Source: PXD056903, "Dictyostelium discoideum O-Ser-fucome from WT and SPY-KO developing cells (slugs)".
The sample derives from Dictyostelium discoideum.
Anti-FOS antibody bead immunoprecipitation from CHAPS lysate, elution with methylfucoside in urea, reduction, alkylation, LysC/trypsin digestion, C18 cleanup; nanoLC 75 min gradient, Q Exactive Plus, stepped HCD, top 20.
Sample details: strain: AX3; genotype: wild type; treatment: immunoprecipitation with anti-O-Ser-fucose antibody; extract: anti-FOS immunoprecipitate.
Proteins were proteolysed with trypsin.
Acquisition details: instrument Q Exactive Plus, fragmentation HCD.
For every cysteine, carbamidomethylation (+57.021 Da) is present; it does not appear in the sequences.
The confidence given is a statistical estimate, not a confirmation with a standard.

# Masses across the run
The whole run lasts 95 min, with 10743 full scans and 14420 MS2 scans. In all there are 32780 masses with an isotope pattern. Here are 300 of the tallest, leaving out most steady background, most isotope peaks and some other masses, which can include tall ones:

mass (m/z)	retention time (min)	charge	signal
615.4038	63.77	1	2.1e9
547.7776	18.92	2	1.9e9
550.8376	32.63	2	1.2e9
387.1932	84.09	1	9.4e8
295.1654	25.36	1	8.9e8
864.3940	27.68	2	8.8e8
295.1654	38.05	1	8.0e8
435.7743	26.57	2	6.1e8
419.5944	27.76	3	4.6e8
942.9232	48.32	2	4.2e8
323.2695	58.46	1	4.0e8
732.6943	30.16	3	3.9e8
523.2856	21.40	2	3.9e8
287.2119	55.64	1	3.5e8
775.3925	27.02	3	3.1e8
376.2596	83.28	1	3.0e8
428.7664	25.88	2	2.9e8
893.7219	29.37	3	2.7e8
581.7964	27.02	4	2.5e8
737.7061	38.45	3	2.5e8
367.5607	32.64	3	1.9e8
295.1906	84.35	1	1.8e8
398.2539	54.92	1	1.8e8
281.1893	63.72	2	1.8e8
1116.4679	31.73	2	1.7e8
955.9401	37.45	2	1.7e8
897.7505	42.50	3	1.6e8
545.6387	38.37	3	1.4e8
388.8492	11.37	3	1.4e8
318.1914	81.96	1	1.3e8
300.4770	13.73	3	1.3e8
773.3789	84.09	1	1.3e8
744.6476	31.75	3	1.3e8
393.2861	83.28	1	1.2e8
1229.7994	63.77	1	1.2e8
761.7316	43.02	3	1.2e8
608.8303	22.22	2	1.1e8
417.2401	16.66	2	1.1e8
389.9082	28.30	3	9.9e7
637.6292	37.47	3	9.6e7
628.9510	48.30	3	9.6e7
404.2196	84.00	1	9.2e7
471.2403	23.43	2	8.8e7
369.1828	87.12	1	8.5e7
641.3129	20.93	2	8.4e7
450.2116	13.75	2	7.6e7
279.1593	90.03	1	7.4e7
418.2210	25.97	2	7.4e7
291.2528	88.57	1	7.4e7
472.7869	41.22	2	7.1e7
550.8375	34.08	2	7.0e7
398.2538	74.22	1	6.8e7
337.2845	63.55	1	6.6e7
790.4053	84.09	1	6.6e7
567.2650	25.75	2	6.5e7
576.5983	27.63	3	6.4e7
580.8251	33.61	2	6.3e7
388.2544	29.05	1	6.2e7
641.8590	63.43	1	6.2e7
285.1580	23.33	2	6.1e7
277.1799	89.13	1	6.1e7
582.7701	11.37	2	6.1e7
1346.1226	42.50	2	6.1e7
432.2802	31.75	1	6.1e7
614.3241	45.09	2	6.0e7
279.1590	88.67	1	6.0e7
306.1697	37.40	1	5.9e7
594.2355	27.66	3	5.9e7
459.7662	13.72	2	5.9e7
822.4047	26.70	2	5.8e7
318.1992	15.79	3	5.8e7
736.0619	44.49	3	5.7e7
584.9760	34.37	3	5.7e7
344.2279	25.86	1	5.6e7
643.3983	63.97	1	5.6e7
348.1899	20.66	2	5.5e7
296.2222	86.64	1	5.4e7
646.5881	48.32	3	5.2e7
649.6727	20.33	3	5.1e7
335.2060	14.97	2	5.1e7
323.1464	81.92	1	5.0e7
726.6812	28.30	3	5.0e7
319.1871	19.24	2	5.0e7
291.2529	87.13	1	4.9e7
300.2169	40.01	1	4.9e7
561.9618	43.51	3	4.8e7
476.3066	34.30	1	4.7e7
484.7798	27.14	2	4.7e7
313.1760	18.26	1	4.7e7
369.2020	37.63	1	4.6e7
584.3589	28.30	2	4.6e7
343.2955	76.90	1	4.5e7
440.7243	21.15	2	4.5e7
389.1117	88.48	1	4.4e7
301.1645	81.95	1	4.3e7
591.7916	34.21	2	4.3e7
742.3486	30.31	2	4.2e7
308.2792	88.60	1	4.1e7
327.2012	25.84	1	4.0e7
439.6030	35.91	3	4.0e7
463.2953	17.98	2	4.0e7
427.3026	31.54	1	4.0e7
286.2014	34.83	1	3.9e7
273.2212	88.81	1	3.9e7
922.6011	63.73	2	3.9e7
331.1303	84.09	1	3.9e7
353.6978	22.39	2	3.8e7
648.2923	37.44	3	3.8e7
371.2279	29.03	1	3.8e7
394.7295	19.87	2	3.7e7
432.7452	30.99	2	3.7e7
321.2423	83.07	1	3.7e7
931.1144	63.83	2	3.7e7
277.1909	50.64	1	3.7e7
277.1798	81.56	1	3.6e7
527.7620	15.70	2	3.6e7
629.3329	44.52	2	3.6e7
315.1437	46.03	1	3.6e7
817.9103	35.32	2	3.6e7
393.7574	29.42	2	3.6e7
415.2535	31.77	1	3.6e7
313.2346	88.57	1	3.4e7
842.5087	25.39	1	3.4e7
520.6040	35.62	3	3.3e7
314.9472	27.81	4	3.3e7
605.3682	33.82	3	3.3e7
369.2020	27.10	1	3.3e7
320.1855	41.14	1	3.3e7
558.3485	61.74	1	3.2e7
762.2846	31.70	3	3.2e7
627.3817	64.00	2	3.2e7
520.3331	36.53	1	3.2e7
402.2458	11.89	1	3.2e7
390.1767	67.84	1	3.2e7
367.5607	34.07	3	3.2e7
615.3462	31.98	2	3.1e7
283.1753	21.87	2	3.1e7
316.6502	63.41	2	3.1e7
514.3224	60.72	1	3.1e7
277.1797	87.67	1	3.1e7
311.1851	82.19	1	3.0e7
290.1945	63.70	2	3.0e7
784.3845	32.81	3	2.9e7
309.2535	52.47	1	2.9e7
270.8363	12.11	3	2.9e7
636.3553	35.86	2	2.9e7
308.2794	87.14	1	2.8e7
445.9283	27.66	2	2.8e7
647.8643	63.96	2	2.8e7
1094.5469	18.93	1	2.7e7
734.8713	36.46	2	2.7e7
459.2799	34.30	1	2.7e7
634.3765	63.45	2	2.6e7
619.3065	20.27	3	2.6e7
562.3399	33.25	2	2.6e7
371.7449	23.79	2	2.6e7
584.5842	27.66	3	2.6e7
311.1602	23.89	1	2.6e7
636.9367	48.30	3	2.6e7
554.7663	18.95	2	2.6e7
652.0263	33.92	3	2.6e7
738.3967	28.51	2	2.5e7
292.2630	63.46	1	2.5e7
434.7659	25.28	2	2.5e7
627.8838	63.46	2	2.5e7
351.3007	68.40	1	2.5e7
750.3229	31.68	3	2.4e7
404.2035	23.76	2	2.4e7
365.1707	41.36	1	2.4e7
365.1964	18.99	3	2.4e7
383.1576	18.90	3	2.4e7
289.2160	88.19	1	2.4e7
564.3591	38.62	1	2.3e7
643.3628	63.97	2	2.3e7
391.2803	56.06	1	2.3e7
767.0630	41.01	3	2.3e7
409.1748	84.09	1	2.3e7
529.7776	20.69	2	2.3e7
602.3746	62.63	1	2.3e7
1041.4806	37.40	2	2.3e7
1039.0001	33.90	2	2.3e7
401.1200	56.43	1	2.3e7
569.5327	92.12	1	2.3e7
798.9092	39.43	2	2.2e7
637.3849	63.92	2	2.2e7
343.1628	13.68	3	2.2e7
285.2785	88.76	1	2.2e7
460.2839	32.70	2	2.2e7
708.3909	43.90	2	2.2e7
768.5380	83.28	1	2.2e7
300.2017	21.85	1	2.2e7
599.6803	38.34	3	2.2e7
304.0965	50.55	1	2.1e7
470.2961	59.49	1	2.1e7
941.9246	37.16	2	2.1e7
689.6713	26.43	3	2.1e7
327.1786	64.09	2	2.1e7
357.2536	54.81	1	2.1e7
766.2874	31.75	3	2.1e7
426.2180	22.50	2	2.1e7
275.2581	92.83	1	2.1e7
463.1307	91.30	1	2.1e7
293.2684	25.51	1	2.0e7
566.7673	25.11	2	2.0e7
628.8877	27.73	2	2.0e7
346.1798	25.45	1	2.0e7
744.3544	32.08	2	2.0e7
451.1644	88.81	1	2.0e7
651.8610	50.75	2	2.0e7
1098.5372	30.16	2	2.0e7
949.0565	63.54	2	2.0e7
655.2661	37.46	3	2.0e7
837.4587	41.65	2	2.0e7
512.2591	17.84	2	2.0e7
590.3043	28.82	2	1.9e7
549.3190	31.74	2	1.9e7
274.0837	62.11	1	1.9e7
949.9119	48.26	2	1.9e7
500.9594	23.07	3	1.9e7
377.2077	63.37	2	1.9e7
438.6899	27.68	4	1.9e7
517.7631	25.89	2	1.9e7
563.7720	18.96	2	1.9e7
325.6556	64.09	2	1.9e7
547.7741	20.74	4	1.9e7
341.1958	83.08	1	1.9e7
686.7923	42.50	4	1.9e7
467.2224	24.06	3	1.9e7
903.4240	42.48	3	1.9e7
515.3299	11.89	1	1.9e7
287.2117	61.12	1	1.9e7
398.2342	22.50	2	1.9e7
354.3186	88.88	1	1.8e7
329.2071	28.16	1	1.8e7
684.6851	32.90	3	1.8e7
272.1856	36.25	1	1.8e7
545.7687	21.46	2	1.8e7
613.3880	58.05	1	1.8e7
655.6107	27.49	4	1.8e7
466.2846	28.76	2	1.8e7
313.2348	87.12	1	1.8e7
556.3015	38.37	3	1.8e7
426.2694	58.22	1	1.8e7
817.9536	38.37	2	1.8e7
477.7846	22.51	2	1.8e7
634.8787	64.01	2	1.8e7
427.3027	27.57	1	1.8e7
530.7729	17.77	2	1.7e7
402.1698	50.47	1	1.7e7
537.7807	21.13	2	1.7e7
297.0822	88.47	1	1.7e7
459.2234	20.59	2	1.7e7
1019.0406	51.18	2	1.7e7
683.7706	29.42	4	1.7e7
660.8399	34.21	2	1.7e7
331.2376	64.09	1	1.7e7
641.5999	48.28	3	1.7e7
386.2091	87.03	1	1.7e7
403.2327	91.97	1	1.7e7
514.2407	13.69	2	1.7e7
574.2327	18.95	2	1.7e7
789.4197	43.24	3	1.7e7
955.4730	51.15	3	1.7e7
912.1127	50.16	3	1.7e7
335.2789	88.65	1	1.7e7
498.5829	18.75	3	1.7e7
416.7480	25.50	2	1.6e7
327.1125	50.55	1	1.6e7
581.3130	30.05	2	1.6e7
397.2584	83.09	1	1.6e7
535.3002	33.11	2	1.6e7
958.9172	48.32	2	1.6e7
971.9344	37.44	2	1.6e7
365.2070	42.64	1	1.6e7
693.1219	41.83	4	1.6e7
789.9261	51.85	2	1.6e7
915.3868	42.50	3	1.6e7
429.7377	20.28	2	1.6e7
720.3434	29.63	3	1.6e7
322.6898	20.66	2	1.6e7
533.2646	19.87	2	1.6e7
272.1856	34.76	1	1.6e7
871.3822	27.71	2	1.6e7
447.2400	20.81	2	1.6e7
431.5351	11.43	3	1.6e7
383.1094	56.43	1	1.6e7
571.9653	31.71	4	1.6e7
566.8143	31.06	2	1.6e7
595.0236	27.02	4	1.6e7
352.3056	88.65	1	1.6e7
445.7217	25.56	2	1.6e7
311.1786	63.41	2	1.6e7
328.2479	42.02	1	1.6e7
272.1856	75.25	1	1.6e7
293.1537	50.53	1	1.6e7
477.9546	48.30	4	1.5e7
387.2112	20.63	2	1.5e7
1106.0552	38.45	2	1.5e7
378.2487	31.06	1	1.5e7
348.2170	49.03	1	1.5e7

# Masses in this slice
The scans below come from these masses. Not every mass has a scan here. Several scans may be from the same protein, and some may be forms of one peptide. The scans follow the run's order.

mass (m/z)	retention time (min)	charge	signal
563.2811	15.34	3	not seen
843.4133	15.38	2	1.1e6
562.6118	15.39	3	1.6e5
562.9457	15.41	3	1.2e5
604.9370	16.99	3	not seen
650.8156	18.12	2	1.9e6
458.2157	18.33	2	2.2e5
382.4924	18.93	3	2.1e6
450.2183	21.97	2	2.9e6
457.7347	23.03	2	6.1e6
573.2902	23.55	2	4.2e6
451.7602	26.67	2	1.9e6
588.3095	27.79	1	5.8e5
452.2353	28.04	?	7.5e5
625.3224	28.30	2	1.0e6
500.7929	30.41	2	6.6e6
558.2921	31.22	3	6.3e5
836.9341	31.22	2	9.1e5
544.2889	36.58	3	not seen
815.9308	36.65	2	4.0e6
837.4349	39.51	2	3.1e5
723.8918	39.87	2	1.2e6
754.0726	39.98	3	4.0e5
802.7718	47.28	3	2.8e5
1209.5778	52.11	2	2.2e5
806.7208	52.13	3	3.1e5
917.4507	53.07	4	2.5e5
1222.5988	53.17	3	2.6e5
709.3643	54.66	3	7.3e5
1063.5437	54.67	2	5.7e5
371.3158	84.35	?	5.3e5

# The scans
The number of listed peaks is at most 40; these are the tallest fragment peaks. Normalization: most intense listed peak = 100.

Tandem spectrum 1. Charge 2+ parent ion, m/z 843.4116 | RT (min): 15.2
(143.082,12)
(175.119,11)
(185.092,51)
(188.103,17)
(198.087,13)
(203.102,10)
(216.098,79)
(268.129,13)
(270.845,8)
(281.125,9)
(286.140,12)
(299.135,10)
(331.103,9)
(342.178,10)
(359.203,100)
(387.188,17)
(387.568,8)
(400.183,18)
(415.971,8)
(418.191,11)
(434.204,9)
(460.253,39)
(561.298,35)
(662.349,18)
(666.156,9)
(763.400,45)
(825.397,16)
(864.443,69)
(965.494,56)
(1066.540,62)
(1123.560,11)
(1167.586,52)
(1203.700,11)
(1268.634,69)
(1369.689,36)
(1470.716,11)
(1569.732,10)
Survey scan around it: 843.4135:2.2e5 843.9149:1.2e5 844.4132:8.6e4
Interpreted peaks:
175.119  y1
359.203  y3
460.253  y4
561.298  y5
662.349  y6
763.400  y7
864.443  y8
965.494  y9
1066.540  y10
1167.586  y11
1268.634  y12
1369.689  y13
1470.716  y14
216.098  b2
418.191  b4
342.178  y3-NH3
198.087  b2-H2O
299.135  b3-H2O
400.183  b4-H2O
188.103  a2
185.092  internal PS
203.102  internal TT
268.129  internal TPS-H2O
286.140  internal TPS
387.188  internal TTPS
Suggested sequence: NTTTTTTTTTTTTPSR
Est. probability: 99%
Other contenders: none close
Source protein: Ubiquitin-like domain-containing protein (DDB_G0283971, Q54QA5)

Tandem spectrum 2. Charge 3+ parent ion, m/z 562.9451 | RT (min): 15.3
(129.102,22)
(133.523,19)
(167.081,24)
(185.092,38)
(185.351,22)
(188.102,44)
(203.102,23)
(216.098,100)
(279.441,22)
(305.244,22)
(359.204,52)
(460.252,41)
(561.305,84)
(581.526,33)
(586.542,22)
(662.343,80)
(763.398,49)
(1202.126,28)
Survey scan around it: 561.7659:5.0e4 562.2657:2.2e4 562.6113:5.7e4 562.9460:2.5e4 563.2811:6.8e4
Interpreted peaks:
359.204  y3
460.252  y4
561.305  y5
662.343  y6
763.398  y7
216.098  b2
188.102  a2
167.081  internal PS-H2O
185.092  internal PS
203.102  internal TT
Suggested sequence: NTTTTTTTTTTTTPSR picked at isotope +1
Est. probability: 90%
Other contenders: none close
Source protein: Ubiquitin-like domain-containing protein (DDB_G0283971, Q54QA5)

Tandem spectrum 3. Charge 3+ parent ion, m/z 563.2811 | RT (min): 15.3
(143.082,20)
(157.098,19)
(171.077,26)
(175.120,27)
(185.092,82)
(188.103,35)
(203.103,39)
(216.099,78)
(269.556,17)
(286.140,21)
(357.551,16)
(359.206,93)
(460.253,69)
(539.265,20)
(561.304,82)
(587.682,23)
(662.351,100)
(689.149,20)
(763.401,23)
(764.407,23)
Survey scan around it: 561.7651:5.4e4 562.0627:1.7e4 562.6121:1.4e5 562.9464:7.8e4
Interpreted peaks:
175.120  y1
359.206  y3
460.253  y4
561.304  y5
662.351  y6
763.401  y7
216.099  b2
188.103  a2
157.098  internal PS-CO
185.092  internal PS
203.103  internal TT
286.140  internal TPS
764.407  y7+i
Suggested sequence: NTTTTTTTTTTTTPSR picked at isotope +2
Est. probability: 90%
Other contenders: none close
Source protein: Ubiquitin-like domain-containing protein (DDB_G0283971, Q54QA5)

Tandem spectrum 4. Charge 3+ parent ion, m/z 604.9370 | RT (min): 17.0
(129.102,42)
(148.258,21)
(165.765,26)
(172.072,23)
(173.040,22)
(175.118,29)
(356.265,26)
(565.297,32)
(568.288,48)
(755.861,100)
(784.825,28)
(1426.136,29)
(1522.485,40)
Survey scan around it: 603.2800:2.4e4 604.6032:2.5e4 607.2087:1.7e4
Interpreted peaks:
175.118  y1
568.288  y9(2+)
755.861  y12(2+)
Suggested sequence: DGEPYDPQREPSHER picked at isotope +1
Est. probability: 60%
Other contenders: none close
Source protein: Ubiquitin-like domain-containing protein (DDB_G0283971, Q54QA5), if the peptide is right

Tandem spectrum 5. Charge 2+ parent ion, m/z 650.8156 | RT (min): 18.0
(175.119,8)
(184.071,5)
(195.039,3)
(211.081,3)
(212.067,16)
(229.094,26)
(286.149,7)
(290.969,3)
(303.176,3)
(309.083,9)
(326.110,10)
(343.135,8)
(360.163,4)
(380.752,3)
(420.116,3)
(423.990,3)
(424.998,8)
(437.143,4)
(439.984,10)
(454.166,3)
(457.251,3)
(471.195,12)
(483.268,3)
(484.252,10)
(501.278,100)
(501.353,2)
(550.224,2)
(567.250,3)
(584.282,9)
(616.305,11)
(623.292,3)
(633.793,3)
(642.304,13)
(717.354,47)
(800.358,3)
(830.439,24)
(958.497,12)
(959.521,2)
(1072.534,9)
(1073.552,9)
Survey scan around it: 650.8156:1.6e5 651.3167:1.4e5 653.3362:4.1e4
Interpreted peaks:
175.119  y1
303.176  y2
501.278  y4
616.305  y5
717.354  y6
830.439  y7
958.497  y8
1072.534  y9
229.094  b2
343.135  b3
471.195  b4
584.282  b5
800.358  b7
286.149  y2-NH3
483.268  y4-H2O
484.252  y4-NH3
211.081  b2-H2O
212.067  b2-NH3
326.110  b3-NH3
454.166  b4-NH3
567.250  b5-NH3
642.304  prec-NH3(2+)
Suggested sequence: NNNQITDPTQR
Est. probability: 99%
Other contenders: none close
Source protein: Ubiquitin-like domain-containing protein (DDB_G0283971, Q54QA5)

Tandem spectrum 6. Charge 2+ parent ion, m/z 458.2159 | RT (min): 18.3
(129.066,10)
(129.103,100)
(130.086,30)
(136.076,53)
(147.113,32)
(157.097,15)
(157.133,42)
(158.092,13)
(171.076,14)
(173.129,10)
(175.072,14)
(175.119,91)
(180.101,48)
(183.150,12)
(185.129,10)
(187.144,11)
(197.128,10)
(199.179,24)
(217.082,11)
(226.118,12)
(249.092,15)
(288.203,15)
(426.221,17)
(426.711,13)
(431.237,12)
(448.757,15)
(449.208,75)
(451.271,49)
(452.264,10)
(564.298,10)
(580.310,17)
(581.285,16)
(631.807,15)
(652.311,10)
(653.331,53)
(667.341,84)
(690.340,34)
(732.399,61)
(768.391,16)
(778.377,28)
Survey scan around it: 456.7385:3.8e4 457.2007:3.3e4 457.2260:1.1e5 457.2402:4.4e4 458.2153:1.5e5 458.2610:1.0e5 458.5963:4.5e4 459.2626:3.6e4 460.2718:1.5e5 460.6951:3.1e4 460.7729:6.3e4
Interpreted peaks:
175.119  y1
288.203  y2
451.271  y3
580.310  y4
667.341  y5
768.391  y6
249.092  b2
158.092  y1-NH3
426.221  prec-CH4SO(2+)
449.208  prec-H2O(2+)
136.076  Imm-Y
Suggested sequence: M[Oxidation]TSEYLR
Est. probability: 99%
Other contenders: none close
Source protein: Ubiquitin-like domain-containing protein (DDB_G0283971, Q54QA5)

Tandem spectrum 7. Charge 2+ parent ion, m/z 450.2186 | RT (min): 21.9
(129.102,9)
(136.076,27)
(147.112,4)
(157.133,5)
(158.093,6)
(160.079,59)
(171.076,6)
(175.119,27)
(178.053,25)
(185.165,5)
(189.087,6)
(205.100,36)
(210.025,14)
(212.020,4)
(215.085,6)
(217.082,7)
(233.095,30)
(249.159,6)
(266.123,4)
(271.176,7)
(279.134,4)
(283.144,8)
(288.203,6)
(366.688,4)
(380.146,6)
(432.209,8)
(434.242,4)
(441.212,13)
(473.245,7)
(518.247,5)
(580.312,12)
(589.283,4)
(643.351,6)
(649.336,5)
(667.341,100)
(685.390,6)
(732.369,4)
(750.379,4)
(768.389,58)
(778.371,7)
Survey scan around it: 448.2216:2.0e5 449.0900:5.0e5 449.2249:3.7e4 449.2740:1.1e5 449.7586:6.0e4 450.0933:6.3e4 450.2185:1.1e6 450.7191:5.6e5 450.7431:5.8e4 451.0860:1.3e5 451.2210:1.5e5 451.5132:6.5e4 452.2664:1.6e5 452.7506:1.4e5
Against scan 6, this peptide measures about 15.99 Da lighter. The peaks in common include that scan's y1, y2, y4, y5 and y6. Shifted by that mass: that scan's b2 to 233.095.
Interpreted peaks:
175.119  y1
288.203  y2
580.312  y4
667.341  y5
768.389  y6
233.095  b2
158.093  y1-NH3
271.176  y2-NH3
434.242  y3-NH3
649.336  y5-H2O
750.379  y6-H2O
215.085  b2-H2O
205.100  a2
441.212  prec-H2O(2+)
171.076  internal TS-H2O
189.087  internal TS
217.082  internal SE
380.146  internal SEY
136.076  Imm-Y
Suggested sequence: MTSEYLR
Est. probability: 98%
Other contenders: none close
Source protein: Ubiquitin-like domain-containing protein (DDB_G0283971, Q54QA5)

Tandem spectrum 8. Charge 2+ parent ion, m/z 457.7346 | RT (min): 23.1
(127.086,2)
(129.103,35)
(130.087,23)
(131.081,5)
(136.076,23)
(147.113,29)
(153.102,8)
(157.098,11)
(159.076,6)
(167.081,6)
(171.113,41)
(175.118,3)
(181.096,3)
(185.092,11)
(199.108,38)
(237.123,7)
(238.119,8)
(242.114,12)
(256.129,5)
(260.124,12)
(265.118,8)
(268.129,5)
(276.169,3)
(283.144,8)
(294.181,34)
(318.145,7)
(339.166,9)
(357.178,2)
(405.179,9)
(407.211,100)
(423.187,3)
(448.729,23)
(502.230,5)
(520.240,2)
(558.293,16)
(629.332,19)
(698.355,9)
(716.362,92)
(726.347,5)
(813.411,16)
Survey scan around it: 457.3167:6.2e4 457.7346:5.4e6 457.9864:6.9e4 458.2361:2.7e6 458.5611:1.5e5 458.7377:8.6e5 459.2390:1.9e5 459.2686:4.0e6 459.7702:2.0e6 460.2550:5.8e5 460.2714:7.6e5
Interpreted peaks:
147.113  y1
294.181  y2
558.293  y4
629.332  y5
716.362  y6
813.411  y7
407.211  y7(2+)
199.108  b2
357.178  b4
129.103  y1-H2O
130.087  y1-NH3
276.169  y2-H2O
698.355  y6-H2O
181.096  b2-H2O
268.129  b3-H2O
339.166  b4-H2O
171.113  a2
448.729  prec-H2O(2+)
131.081  internal SA-CO
157.098  internal PS-CO
159.076  internal SA
167.081  internal PS-H2O
185.092  internal PS
237.123  internal TY-CO
238.119  internal PSA-H2O
242.114  internal SAT-H2O
256.129  internal PSA
260.124  internal SAT
265.118  internal TY
423.187  internal SATY
520.240  internal PSATY
136.076  Imm-Y
Suggested sequence: TPSATYFK
Est. probability: 99%
Other contenders: none close
Source protein: Ubiquitin-like domain-containing protein (DDB_G0283971, Q54QA5)

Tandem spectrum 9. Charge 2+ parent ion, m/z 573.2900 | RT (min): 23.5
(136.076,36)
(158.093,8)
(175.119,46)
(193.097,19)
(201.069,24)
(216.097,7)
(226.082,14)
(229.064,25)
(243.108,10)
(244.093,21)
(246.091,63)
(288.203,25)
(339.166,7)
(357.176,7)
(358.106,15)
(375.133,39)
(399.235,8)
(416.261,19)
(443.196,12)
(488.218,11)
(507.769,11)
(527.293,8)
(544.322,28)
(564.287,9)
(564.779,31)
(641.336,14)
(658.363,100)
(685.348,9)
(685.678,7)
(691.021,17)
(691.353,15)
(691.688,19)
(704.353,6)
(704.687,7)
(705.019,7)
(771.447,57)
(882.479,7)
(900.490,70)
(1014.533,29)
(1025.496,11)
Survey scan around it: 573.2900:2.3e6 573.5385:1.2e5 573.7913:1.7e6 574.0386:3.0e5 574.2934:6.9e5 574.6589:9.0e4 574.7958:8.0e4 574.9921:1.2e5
Interpreted peaks:
175.119  y1
288.203  y2
416.261  y3
544.322  y4
658.363  y5
771.447  y6
900.490  y7
1014.533  y8
507.769  y8(2+)
246.091  b2
375.133  b3
488.218  b4
158.093  y1-NH3
399.235  y3-NH3
527.293  y4-NH3
641.336  y5-NH3
882.479  y7-H2O
229.064  b2-NH3
358.106  b3-NH3
564.287  prec-H2O(2+)
564.779  prec-NH3(2+)
216.097  internal NE-CO
226.082  internal NE-H2O
243.108  internal NQ
244.093  internal NE
339.166  internal NEL-H2O
357.176  internal NEL
Suggested sequence: MNELNQQLR
Est. probability: 99%
Other contenders: none close
Source protein: Ubiquitin-like domain-containing protein (DDB_G0283971, Q54QA5)

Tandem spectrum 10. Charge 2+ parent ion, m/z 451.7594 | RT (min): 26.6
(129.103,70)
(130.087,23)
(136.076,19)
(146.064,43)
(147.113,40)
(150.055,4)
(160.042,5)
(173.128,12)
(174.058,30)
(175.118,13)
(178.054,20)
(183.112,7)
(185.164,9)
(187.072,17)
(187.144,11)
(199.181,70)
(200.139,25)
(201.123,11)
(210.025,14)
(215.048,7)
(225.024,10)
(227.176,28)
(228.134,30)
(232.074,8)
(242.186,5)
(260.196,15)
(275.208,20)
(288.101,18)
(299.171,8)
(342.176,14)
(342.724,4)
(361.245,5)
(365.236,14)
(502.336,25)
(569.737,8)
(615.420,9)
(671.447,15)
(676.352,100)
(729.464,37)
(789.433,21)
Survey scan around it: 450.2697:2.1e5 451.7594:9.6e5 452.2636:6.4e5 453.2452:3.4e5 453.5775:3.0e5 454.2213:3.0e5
Interpreted peaks:
147.113  y1
275.208  y2
502.336  y4
615.420  y5
729.464  y6
365.236  y6(2+)
174.058  b1
288.101  b2
129.103  y1-H2O
130.087  y1-NH3
146.064  a1
342.176  internal NIN
Suggested sequence: [Acetyl]-MNINIKK
Est. probability: 98%
Other contenders: none close
Source protein: Ubiquitin-like domain-containing protein (DDB_G0283971, Q54QA5)

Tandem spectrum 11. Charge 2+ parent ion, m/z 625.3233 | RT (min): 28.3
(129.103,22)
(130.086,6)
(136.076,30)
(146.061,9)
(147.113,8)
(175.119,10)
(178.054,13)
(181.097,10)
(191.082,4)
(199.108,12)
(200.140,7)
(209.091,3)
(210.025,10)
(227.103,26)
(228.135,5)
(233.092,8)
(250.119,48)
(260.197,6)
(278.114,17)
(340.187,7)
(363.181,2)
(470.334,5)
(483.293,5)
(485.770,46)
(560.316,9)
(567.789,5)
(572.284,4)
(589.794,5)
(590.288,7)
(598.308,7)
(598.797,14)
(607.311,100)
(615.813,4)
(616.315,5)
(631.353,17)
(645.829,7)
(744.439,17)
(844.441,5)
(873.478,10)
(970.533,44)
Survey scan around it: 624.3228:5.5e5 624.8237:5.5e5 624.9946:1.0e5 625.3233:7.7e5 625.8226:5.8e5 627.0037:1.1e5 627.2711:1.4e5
Interpreted peaks:
175.119  y1
560.316  y5
631.353  y6
744.439  y7
873.478  y8
970.533  y9
485.770  y9(2+)
278.114  b2
250.119  a2
615.813  prec-NH3(2+)
199.108  internal PE-CO
200.140  internal QV-CO
209.091  internal PE-H2O
227.103  internal PE
228.135  internal QV
340.187  internal PEI
136.076  Imm-Y
616.315  prec-NH3(2+)+i
Suggested sequence: NYPEIASQVAR picked at isotope +2
Est. probability: 99%
Other contenders: none close
Source protein: Ubiquitin-like domain-containing protein (DDB_G0283971, Q54QA5)

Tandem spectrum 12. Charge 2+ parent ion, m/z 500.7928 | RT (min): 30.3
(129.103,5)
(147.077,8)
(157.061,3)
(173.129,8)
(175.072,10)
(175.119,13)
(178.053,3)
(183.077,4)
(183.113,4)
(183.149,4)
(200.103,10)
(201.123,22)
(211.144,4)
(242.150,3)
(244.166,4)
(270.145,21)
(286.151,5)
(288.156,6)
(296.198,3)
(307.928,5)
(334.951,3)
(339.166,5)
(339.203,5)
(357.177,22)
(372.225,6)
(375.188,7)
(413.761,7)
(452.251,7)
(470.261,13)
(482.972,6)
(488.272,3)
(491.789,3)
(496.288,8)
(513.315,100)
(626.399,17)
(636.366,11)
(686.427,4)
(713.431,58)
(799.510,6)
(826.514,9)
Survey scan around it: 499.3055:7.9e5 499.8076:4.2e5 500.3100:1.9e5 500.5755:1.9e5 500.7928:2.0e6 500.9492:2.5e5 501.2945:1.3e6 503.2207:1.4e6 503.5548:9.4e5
Interpreted peaks:
175.119  y1
513.315  y4
626.399  y5
713.431  y6
826.514  y7
413.761  y7(2+)
175.072  b2
288.156  b3
375.188  b4
488.272  b5
286.151  y2-NH3
496.288  y4-NH3
157.061  b2-H2O
270.145  b3-H2O
357.177  b4-H2O
470.261  b5-H2O
147.077  a2
491.789  prec-H2O(2+)
173.129  internal SI-CO
183.113  internal SI-H2O
183.149  internal IP-CO
201.123  internal SI
211.144  internal IP
242.150  internal LQ
339.203  internal PLQ
Suggested sequence: SSISIPLQR
Est. probability: 99%
Other contenders: none close
Source protein: Ubiquitin-like domain-containing protein (DDB_G0283971, Q54QA5)

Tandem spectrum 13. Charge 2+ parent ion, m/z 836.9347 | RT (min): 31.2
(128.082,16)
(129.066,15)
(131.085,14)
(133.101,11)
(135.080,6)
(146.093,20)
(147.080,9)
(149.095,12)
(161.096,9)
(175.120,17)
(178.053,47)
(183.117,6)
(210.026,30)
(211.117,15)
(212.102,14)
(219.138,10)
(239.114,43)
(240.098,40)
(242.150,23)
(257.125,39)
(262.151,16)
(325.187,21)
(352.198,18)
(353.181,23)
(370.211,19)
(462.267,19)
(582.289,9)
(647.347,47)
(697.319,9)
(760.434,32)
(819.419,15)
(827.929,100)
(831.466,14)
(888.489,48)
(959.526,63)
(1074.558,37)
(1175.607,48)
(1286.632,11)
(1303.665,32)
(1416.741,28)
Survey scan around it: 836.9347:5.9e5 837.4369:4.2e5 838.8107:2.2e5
Interpreted peaks:
175.120  y1
262.151  y2
462.267  y4
647.347  y6
760.434  y7
831.466  y8
888.489  y9
959.526  y10
1074.558  y11
1175.607  y12
1303.665  y13
1416.741  y14
257.125  b2
370.211  b3
1286.632  y13-NH3
239.114  b2-H2O
240.098  b2-NH3
352.198  b3-H2O
353.181  b3-NH3
582.289  b5-NH3
697.319  b6-NH3
827.929  prec-H2O(2+)
129.066  internal AG
242.150  internal QI
Suggested sequence: QQIQTDAGALGQSLSR
Est. probability: 99%
Other contenders: none close
Source protein: Ubiquitin-like domain-containing protein (DDB_G0283971, Q54QA5)

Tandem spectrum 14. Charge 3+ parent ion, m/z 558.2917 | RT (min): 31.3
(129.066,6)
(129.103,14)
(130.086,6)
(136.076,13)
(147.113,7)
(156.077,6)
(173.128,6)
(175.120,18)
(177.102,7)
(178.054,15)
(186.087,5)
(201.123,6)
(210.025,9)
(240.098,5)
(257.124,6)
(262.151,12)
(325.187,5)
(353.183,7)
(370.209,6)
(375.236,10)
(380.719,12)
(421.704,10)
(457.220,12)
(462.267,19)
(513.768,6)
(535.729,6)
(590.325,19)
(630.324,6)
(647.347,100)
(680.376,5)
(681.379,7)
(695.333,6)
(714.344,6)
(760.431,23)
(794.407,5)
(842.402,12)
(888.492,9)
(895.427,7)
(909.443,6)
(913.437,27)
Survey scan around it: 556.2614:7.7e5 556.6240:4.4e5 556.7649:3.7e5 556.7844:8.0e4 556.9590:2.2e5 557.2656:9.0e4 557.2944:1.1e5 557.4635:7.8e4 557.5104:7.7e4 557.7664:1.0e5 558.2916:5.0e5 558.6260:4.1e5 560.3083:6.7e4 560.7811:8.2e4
The same neutral mass as scan 13, at another charge and at about the same time. The peaks in common include that scan's b2, b3, y1, y2, y4, y6, y7 and y9.
Interpreted peaks:
175.120  y1
262.151  y2
375.236  y3
462.267  y4
590.325  y5
647.347  y6
760.431  y7
380.719  y7(2+)
888.492  y9
257.124  b2
370.209  b3
714.344  b6
842.402  b8
913.437  b9
630.324  y6-NH3
240.098  b2-NH3
353.183  b3-NH3
895.427  b9-H2O
129.066  internal AG
173.128  internal SL-CO
186.087  internal GQ
201.123  internal SL
Suggested sequence: QQIQTDAGALGQSLSR
Est. probability: 99%
Other contenders: none close
Source protein: Ubiquitin-like domain-containing protein (DDB_G0283971, Q54QA5)

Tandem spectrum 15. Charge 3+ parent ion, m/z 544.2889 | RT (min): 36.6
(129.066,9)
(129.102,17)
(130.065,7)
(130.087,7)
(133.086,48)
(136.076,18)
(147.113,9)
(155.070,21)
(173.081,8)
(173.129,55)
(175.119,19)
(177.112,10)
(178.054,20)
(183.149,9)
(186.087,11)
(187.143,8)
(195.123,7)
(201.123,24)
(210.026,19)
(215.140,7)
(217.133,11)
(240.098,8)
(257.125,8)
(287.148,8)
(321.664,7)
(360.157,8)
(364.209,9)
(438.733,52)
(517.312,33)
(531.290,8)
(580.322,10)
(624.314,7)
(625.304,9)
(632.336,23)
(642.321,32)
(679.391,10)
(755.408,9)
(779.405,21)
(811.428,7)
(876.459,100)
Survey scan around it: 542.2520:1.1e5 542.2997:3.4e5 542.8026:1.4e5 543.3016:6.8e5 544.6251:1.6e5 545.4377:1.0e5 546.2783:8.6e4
Interpreted peaks:
175.119  y1
517.312  y4
632.336  y5
779.405  y6
876.459  y7
438.733  y7(2+)
201.123  b2
642.321  b6
755.408  b7
624.314  b6-H2O
173.129  a2
186.087  internal GQ
257.125  internal QQ
360.157  internal PFD
Suggested sequence: SIGQQQIPFDTQIR
Est. probability: 99%
Other contenders: none close
Source protein: Ubiquitin-like domain-containing protein (DDB_G0283971, Q54QA5)

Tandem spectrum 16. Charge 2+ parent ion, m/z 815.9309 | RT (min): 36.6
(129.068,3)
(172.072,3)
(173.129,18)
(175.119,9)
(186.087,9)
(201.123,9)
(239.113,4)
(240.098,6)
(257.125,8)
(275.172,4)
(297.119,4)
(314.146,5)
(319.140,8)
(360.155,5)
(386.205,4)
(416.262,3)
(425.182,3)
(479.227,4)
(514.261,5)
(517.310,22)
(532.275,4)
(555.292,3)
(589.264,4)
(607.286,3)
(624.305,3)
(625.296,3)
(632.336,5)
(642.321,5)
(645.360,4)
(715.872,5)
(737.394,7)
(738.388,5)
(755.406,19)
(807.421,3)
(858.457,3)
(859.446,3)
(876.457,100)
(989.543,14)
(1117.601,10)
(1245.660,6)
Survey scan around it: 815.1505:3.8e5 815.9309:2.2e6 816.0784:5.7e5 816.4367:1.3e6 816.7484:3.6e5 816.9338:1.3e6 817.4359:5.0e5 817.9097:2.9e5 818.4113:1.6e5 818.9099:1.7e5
Same neutral mass as scan 15, at another charge and at about the same time. Shared peaks include that scan's b2, b6, b7, y1, y4, y5 and y7.
Interpreted peaks:
175.119  y1
416.262  y3
517.310  y4
632.336  y5
876.457  y7
989.543  y8
1117.601  y9
1245.660  y10
715.872  y12(2+)
201.123  b2
386.205  b4
514.261  b5
642.321  b6
755.406  b7
624.305  b6-H2O
625.296  b6-NH3
737.394  b7-H2O
173.129  a2
807.421  prec-NH3(2+)
186.087  internal GQ
257.125  internal QQ
314.146  internal GQQ
360.155  internal PFD
589.264  internal PFDTQ
Suggested sequence: SIGQQQIPFDTQIR
Est. probability: 99%
Other contenders: none close
Source protein: Ubiquitin-like domain-containing protein (DDB_G0283971, Q54QA5)

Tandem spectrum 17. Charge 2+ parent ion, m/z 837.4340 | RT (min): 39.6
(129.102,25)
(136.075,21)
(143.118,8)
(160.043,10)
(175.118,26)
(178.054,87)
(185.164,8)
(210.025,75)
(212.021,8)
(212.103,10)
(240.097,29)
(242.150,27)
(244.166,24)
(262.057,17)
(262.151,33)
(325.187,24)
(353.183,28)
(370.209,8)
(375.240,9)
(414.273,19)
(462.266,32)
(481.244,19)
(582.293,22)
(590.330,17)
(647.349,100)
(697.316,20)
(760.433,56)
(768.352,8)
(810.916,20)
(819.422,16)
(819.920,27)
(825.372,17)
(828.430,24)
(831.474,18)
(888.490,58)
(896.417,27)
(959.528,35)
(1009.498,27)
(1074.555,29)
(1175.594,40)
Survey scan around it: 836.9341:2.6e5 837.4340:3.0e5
Interpreted peaks:
175.118  y1
262.151  y2
375.240  y3
462.266  y4
590.330  y5
647.349  y6
760.433  y7
831.474  y8
888.490  y9
959.528  y10
1074.555  y11
1175.594  y12
370.209  b3
240.097  b2-NH3
353.183  b3-NH3
481.244  b4-NH3
582.293  b5-NH3
697.316  b6-NH3
768.352  b7-NH3
825.372  b8-NH3
896.417  b9-NH3
1009.498  b10-NH3
828.430  prec-NH3(2+)
242.150  internal QI
Suggested sequence: QQIQTDAGALGQSLSR picked at isotope +1
Est. probability: 99%
Other contenders: none close
Source protein: Ubiquitin-like domain-containing protein (DDB_G0283971, Q54QA5)

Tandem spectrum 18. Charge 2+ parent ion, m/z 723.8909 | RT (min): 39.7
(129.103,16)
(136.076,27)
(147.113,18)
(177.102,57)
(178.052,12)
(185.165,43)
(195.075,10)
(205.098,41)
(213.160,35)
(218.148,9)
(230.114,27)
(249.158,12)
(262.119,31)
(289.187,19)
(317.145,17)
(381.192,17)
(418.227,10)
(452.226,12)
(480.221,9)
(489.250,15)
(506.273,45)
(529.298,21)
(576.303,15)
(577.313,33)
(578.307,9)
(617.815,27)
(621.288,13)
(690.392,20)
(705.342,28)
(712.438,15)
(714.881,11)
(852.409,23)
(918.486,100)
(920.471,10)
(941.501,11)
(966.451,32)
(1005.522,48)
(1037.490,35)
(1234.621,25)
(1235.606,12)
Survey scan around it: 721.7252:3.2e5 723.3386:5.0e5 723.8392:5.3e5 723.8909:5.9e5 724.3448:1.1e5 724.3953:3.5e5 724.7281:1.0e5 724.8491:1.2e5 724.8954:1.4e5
Interpreted peaks:
506.273  y4
577.313  y5
690.392  y6
918.486  y8
1005.522  y9
1234.621  y11
617.815  y11(2+)
213.160  b2
529.298  b5
941.501  b9
489.250  y4-NH3
185.165  a2
714.881  prec-H2O(2+)
230.114  internal TQ
317.145  internal TQS
Suggested sequence: VITQSPMLAPFSR
Est. probability: 99%
Other contenders: none close
Source protein: Ubiquitin-like domain-containing protein (DDB_G0283971, Q54QA5)
Probably mixed in: GFGFANFESAEAAK (2+, m/z 723.34): y1 147.113, b2 205.098, y2 218.148, b3 262.119, y3 289.187, y4 418.227, b5 480.221, y6 576.303, y7 705.342, y8 852.409, y9 966.451, y10 1037.490

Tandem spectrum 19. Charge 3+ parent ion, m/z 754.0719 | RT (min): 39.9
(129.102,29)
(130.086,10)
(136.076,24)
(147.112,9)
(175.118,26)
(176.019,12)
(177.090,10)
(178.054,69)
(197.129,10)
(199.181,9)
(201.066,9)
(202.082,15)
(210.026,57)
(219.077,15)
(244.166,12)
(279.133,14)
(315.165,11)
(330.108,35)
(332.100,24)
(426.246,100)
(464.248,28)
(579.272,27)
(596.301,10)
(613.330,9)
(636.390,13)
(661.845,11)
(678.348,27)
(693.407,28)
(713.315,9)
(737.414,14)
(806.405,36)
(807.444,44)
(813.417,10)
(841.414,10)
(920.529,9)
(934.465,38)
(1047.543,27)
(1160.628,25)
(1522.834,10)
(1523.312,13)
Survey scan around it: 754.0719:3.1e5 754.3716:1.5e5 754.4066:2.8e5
Interpreted peaks:
175.118  y1
426.246  y4
693.407  y7
807.444  y8
920.529  y9
202.082  b2
315.165  b3
613.330  b6
841.414  b8
596.301  b6-NH3
813.417  a8
Suggested sequence: NSIANINNPSTTLINGPIPPGR
Est. probability: 90%
Other contenders: none close
Source protein: Ubiquitin-like domain-containing protein (DDB_G0283971, Q54QA5)

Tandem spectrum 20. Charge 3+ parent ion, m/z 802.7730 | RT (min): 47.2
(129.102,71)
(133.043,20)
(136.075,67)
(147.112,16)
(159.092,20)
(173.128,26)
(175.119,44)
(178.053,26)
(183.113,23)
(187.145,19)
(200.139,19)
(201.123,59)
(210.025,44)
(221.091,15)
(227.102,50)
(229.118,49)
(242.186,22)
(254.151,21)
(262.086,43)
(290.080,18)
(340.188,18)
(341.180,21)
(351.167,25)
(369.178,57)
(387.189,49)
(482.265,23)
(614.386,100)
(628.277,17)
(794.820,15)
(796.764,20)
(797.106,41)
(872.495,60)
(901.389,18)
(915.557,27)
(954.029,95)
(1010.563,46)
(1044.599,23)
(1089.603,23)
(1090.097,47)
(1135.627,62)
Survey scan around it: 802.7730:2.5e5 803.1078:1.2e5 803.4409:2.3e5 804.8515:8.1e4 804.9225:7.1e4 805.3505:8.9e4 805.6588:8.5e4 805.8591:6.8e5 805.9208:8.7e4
Interpreted peaks:
147.112  y1
614.386  y5
915.557  y8
1044.599  y9
872.495  y16(2+)
954.029  y17(2+)
1010.563  y18(2+)
1089.603  y20(2+)
229.118  b2
387.189  b4
129.102  y1-H2O
369.178  b4-H2O
482.265  b5-H2O
201.123  a2
796.764  prec-H2O(3+)
797.106  prec-NH3(3+)
227.102  internal PE
242.186  internal LK
340.188  internal PEL
136.075  Imm-Y
1090.097  y20(2+)+i
Suggested sequence: LDGTIYSIEGVTLETTVPELKK
Est. probability: 90%
Other contenders: none close
Source protein: Ubiquitin-like domain-containing protein (DDB_G0283971, Q54QA5)

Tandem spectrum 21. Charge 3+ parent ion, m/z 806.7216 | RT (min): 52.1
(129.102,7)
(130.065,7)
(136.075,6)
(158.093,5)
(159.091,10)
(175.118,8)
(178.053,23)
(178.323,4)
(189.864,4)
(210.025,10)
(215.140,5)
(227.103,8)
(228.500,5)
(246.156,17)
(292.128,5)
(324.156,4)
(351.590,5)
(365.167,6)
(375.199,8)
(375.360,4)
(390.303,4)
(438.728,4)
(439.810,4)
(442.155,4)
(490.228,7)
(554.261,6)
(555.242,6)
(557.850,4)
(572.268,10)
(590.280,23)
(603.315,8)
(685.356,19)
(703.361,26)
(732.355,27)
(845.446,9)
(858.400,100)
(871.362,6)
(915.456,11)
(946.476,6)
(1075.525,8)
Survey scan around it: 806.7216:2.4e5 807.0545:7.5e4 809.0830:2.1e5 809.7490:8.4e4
Interpreted peaks:
175.118  y1
246.156  y2
375.199  y3
490.228  y4
603.315  y5
732.355  y6
845.446  y7
946.476  y8
1075.525  y9
858.400  y14(2+)
590.280  b6
703.361  b7
158.093  y1-NH3
572.268  b6-H2O
685.356  b7-H2O
215.140  internal TI
227.103  internal PE
324.156  internal PPE
159.091  Imm-W
Suggested sequence: STSSNIIPPEWMETIEIDEAR
Est. probability: 99%
Other contenders: none close
Source protein: Ubiquitin-like domain-containing protein (DDB_G0283971, Q54QA5)

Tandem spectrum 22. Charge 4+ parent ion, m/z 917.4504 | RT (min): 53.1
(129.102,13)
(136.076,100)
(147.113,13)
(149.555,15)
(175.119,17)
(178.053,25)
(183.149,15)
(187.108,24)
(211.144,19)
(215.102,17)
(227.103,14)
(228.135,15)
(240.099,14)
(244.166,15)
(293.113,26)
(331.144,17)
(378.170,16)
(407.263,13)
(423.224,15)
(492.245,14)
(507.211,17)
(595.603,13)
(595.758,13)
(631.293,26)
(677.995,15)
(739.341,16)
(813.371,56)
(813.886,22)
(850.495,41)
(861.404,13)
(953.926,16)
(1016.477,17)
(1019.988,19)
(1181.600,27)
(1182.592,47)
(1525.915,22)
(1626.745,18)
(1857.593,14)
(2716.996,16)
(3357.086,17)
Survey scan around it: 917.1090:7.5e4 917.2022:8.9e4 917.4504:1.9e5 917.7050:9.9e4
Interpreted peaks:
175.119  y1
631.293  y5
813.371  y13(2+)
1019.988  y17(2+)
1181.600  y20(2+)
215.102  b2
378.170  b3
507.211  b4
861.404  y14-NH3(2+)
187.108  a2
423.224  internal PPLD
739.341  internal PEQQQQ
136.076  Imm-Y
Suggested sequence: DVYESSPPLDSLPLINVSLPEQQQQQQNNNNR picked at isotope +2
Est. probability: 90%
Other contenders: none close
Source protein: Ubiquitin-like domain-containing protein (DDB_G0283971, Q54QA5)

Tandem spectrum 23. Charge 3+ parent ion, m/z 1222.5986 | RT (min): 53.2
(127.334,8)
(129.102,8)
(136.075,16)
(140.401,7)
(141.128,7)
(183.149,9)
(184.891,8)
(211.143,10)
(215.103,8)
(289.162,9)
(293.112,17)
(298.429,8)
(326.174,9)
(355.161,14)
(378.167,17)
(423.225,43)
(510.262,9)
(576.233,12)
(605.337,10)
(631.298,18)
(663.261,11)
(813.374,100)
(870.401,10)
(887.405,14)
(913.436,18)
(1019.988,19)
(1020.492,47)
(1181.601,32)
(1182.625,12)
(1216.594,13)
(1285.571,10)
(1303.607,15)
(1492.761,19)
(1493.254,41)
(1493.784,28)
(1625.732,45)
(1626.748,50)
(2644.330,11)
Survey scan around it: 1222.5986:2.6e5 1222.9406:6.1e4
Interpreted peaks:
289.162  y2
631.298  y5
887.405  y7
1625.732  y13
813.374  y13(2+)
913.436  y15(2+)
1019.988  y17(2+)
1181.601  y20(2+)
1492.761  y26(2+)
215.103  b2
378.167  b3
1303.607  b12
576.233  b5-H2O
663.261  b6-H2O
1216.594  prec-NH3(3+)
183.149  internal PL-CO
211.143  internal PL
293.112  internal YE
326.174  internal PLD
355.161  internal PEQ
423.225  internal PPLD
136.075  Imm-Y
1020.492  y17(2+)+i
1493.254  y26(2+)+i
1626.748  y13+i
Suggested sequence: DVYESSPPLDSLPLINVSLPEQQQQQQNNNNR picked at isotope +1
Est. probability: 90%
Other contenders: none close
Source protein: Ubiquitin-like domain-containing protein (DDB_G0283971, Q54QA5)

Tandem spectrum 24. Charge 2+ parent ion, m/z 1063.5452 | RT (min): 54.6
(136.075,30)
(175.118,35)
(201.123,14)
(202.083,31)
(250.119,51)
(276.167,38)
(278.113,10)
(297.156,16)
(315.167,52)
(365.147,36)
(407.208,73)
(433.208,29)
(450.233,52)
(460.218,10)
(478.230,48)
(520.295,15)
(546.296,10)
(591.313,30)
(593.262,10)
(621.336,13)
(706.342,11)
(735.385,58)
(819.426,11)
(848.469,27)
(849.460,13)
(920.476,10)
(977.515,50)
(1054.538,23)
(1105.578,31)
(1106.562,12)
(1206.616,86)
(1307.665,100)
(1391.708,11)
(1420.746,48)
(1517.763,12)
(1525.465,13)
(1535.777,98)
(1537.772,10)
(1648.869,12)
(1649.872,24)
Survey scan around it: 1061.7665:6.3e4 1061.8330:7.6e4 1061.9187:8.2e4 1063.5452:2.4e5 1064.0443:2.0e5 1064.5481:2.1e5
Interpreted peaks:
175.118  y1
276.167  y2
407.208  y3
520.295  y4
621.336  y5
735.385  y6
848.469  y7
977.515  y8
1105.578  y9
1206.616  y10
1307.665  y11
1420.746  y12
1535.777  y13
1648.869  y14
201.123  b2
315.167  b3
478.230  b4
591.313  b5
706.342  b6
819.426  b7
920.476  b8
1391.708  b12
1517.763  y13-H2O
297.156  b3-H2O
460.218  b4-H2O
450.233  a4
1054.538  prec-H2O(2+)
202.083  internal SN
250.119  internal NY-CO
278.113  internal NY
365.147  internal SNY
136.075  Imm-Y
Suggested sequence: LSNYIDLTTQEINTLMTR
Est. probability: 99%
Other contenders: none close
Source protein: Ubiquitin-like domain-containing protein (DDB_G0283971, Q54QA5)

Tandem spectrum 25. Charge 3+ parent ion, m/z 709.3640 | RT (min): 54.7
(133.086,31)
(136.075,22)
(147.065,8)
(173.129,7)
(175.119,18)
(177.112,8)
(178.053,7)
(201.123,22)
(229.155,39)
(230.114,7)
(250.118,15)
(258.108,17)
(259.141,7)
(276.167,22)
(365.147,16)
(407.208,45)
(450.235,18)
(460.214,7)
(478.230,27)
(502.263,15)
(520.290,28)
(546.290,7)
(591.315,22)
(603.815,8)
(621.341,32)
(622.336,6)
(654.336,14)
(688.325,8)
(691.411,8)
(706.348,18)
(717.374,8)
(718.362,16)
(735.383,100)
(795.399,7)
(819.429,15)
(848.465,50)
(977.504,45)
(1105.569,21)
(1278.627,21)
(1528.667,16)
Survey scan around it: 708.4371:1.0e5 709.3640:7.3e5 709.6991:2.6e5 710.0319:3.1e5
Same neutral mass as scan 24, at another charge and at about the same time. The peaks in common include scan 24's y2, y3, y4, y5, y6, y7, y8 and y9.
Interpreted peaks:
175.119  y1
276.167  y2
407.208  y3
520.290  y4
621.341  y5
735.383  y6
848.465  y7
977.504  y8
1105.569  y9
603.815  y10(2+)
654.336  y11(2+)
201.123  b2
478.230  b4
591.315  b5
706.348  b6
819.429  b7
1278.627  b11
259.141  y2-NH3
717.374  y6-H2O
718.362  y6-NH3
460.214  b4-H2O
688.325  b6-H2O
173.129  a2
450.235  a4
230.114  internal TQ
258.108  internal QE
365.147  internal SNY
136.075  Imm-Y
Suggested sequence: LSNYIDLTTQEINTLMTR
Est. probability: 99%
Other contenders: none close
Source protein: Ubiquitin-like domain-containing protein (DDB_G0283971, Q54QA5)

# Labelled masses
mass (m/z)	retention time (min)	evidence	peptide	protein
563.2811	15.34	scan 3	NTTTTTTTTTTTTPSR picked at isotope +2	Ubiquitin-like domain-containing protein (Q54QA5)
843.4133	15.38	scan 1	NTTTTTTTTTTTTPSR	Ubiquitin-like domain-containing protein (Q54QA5)
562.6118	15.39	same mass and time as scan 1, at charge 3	NTTTTTTTTTTTTPSR	Ubiquitin-like domain-containing protein (Q54QA5)
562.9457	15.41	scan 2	NTTTTTTTTTTTTPSR picked at isotope +1	Ubiquitin-like domain-containing protein (Q54QA5)
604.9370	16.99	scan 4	DGEPYDPQREPSHER picked at isotope +1 (uncertain)	Ubiquitin-like domain-containing protein (Q54QA5), if the peptide is right
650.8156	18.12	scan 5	NNNQITDPTQR	Ubiquitin-like domain-containing protein (Q54QA5)
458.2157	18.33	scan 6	M[Oxidation]TSEYLR	Ubiquitin-like domain-containing protein (Q54QA5)
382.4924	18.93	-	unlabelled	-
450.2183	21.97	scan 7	MTSEYLR	Ubiquitin-like domain-containing protein (Q54QA5)
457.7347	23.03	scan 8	TPSATYFK	Ubiquitin-like domain-containing protein (Q54QA5)
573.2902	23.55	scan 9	MNELNQQLR	Ubiquitin-like domain-containing protein (Q54QA5)
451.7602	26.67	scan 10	[Acetyl]-MNINIKK	Ubiquitin-like domain-containing protein (Q54QA5)
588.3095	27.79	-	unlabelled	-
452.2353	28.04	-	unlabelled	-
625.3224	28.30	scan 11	NYPEIASQVAR picked at isotope +2	Ubiquitin-like domain-containing protein (Q54QA5)
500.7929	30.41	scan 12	SSISIPLQR	Ubiquitin-like domain-containing protein (Q54QA5)
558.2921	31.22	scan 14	QQIQTDAGALGQSLSR	Ubiquitin-like domain-containing protein (Q54QA5)
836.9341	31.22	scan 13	QQIQTDAGALGQSLSR	Ubiquitin-like domain-containing protein (Q54QA5)
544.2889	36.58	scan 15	SIGQQQIPFDTQIR	Ubiquitin-like domain-containing protein (Q54QA5)
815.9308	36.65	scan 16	SIGQQQIPFDTQIR	Ubiquitin-like domain-containing protein (Q54QA5)
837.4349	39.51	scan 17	QQIQTDAGALGQSLSR picked at isotope +1	Ubiquitin-like domain-containing protein (Q54QA5)
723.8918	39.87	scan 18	VITQSPMLAPFSR	Ubiquitin-like domain-containing protein (Q54QA5)
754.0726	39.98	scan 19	NSIANINNPSTTLINGPIPPGR	Ubiquitin-like domain-containing protein (Q54QA5)
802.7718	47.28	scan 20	LDGTIYSIEGVTLETTVPELKK	Ubiquitin-like domain-containing protein (Q54QA5)
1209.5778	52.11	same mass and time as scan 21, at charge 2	STSSNIIPPEWMETIEIDEAR	Ubiquitin-like domain-containing protein (Q54QA5)
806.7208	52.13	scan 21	STSSNIIPPEWMETIEIDEAR	Ubiquitin-like domain-containing protein (Q54QA5)
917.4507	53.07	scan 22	DVYESSPPLDSLPLINVSLPEQQQQQQNNNNR picked at isotope +2	Ubiquitin-like domain-containing protein (Q54QA5)
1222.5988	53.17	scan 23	DVYESSPPLDSLPLINVSLPEQQQQQQNNNNR picked at isotope +1	Ubiquitin-like domain-containing protein (Q54QA5)
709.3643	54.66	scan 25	LSNYIDLTTQEINTLMTR	Ubiquitin-like domain-containing protein (Q54QA5)
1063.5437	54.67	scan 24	LSNYIDLTTQEINTLMTR	Ubiquitin-like domain-containing protein (Q54QA5)
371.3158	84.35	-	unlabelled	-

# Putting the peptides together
- Scans 1, 2, 3, 5, 6, 7, 8, 9, 10, 11, 12, 13, 14, 15, 16, 17, 18, 19, 20, 21, 22, 23, 24 and 25: 16 peptides of Ubiquitin-like domain-containing protein (DDB_G0283971, Q54QA5). These scans cover residues 1-29, 35-43, 117-152, 168-221, 594-604, 667-755 and 763-770 of its 836 residues. Scan 4 may belong here too.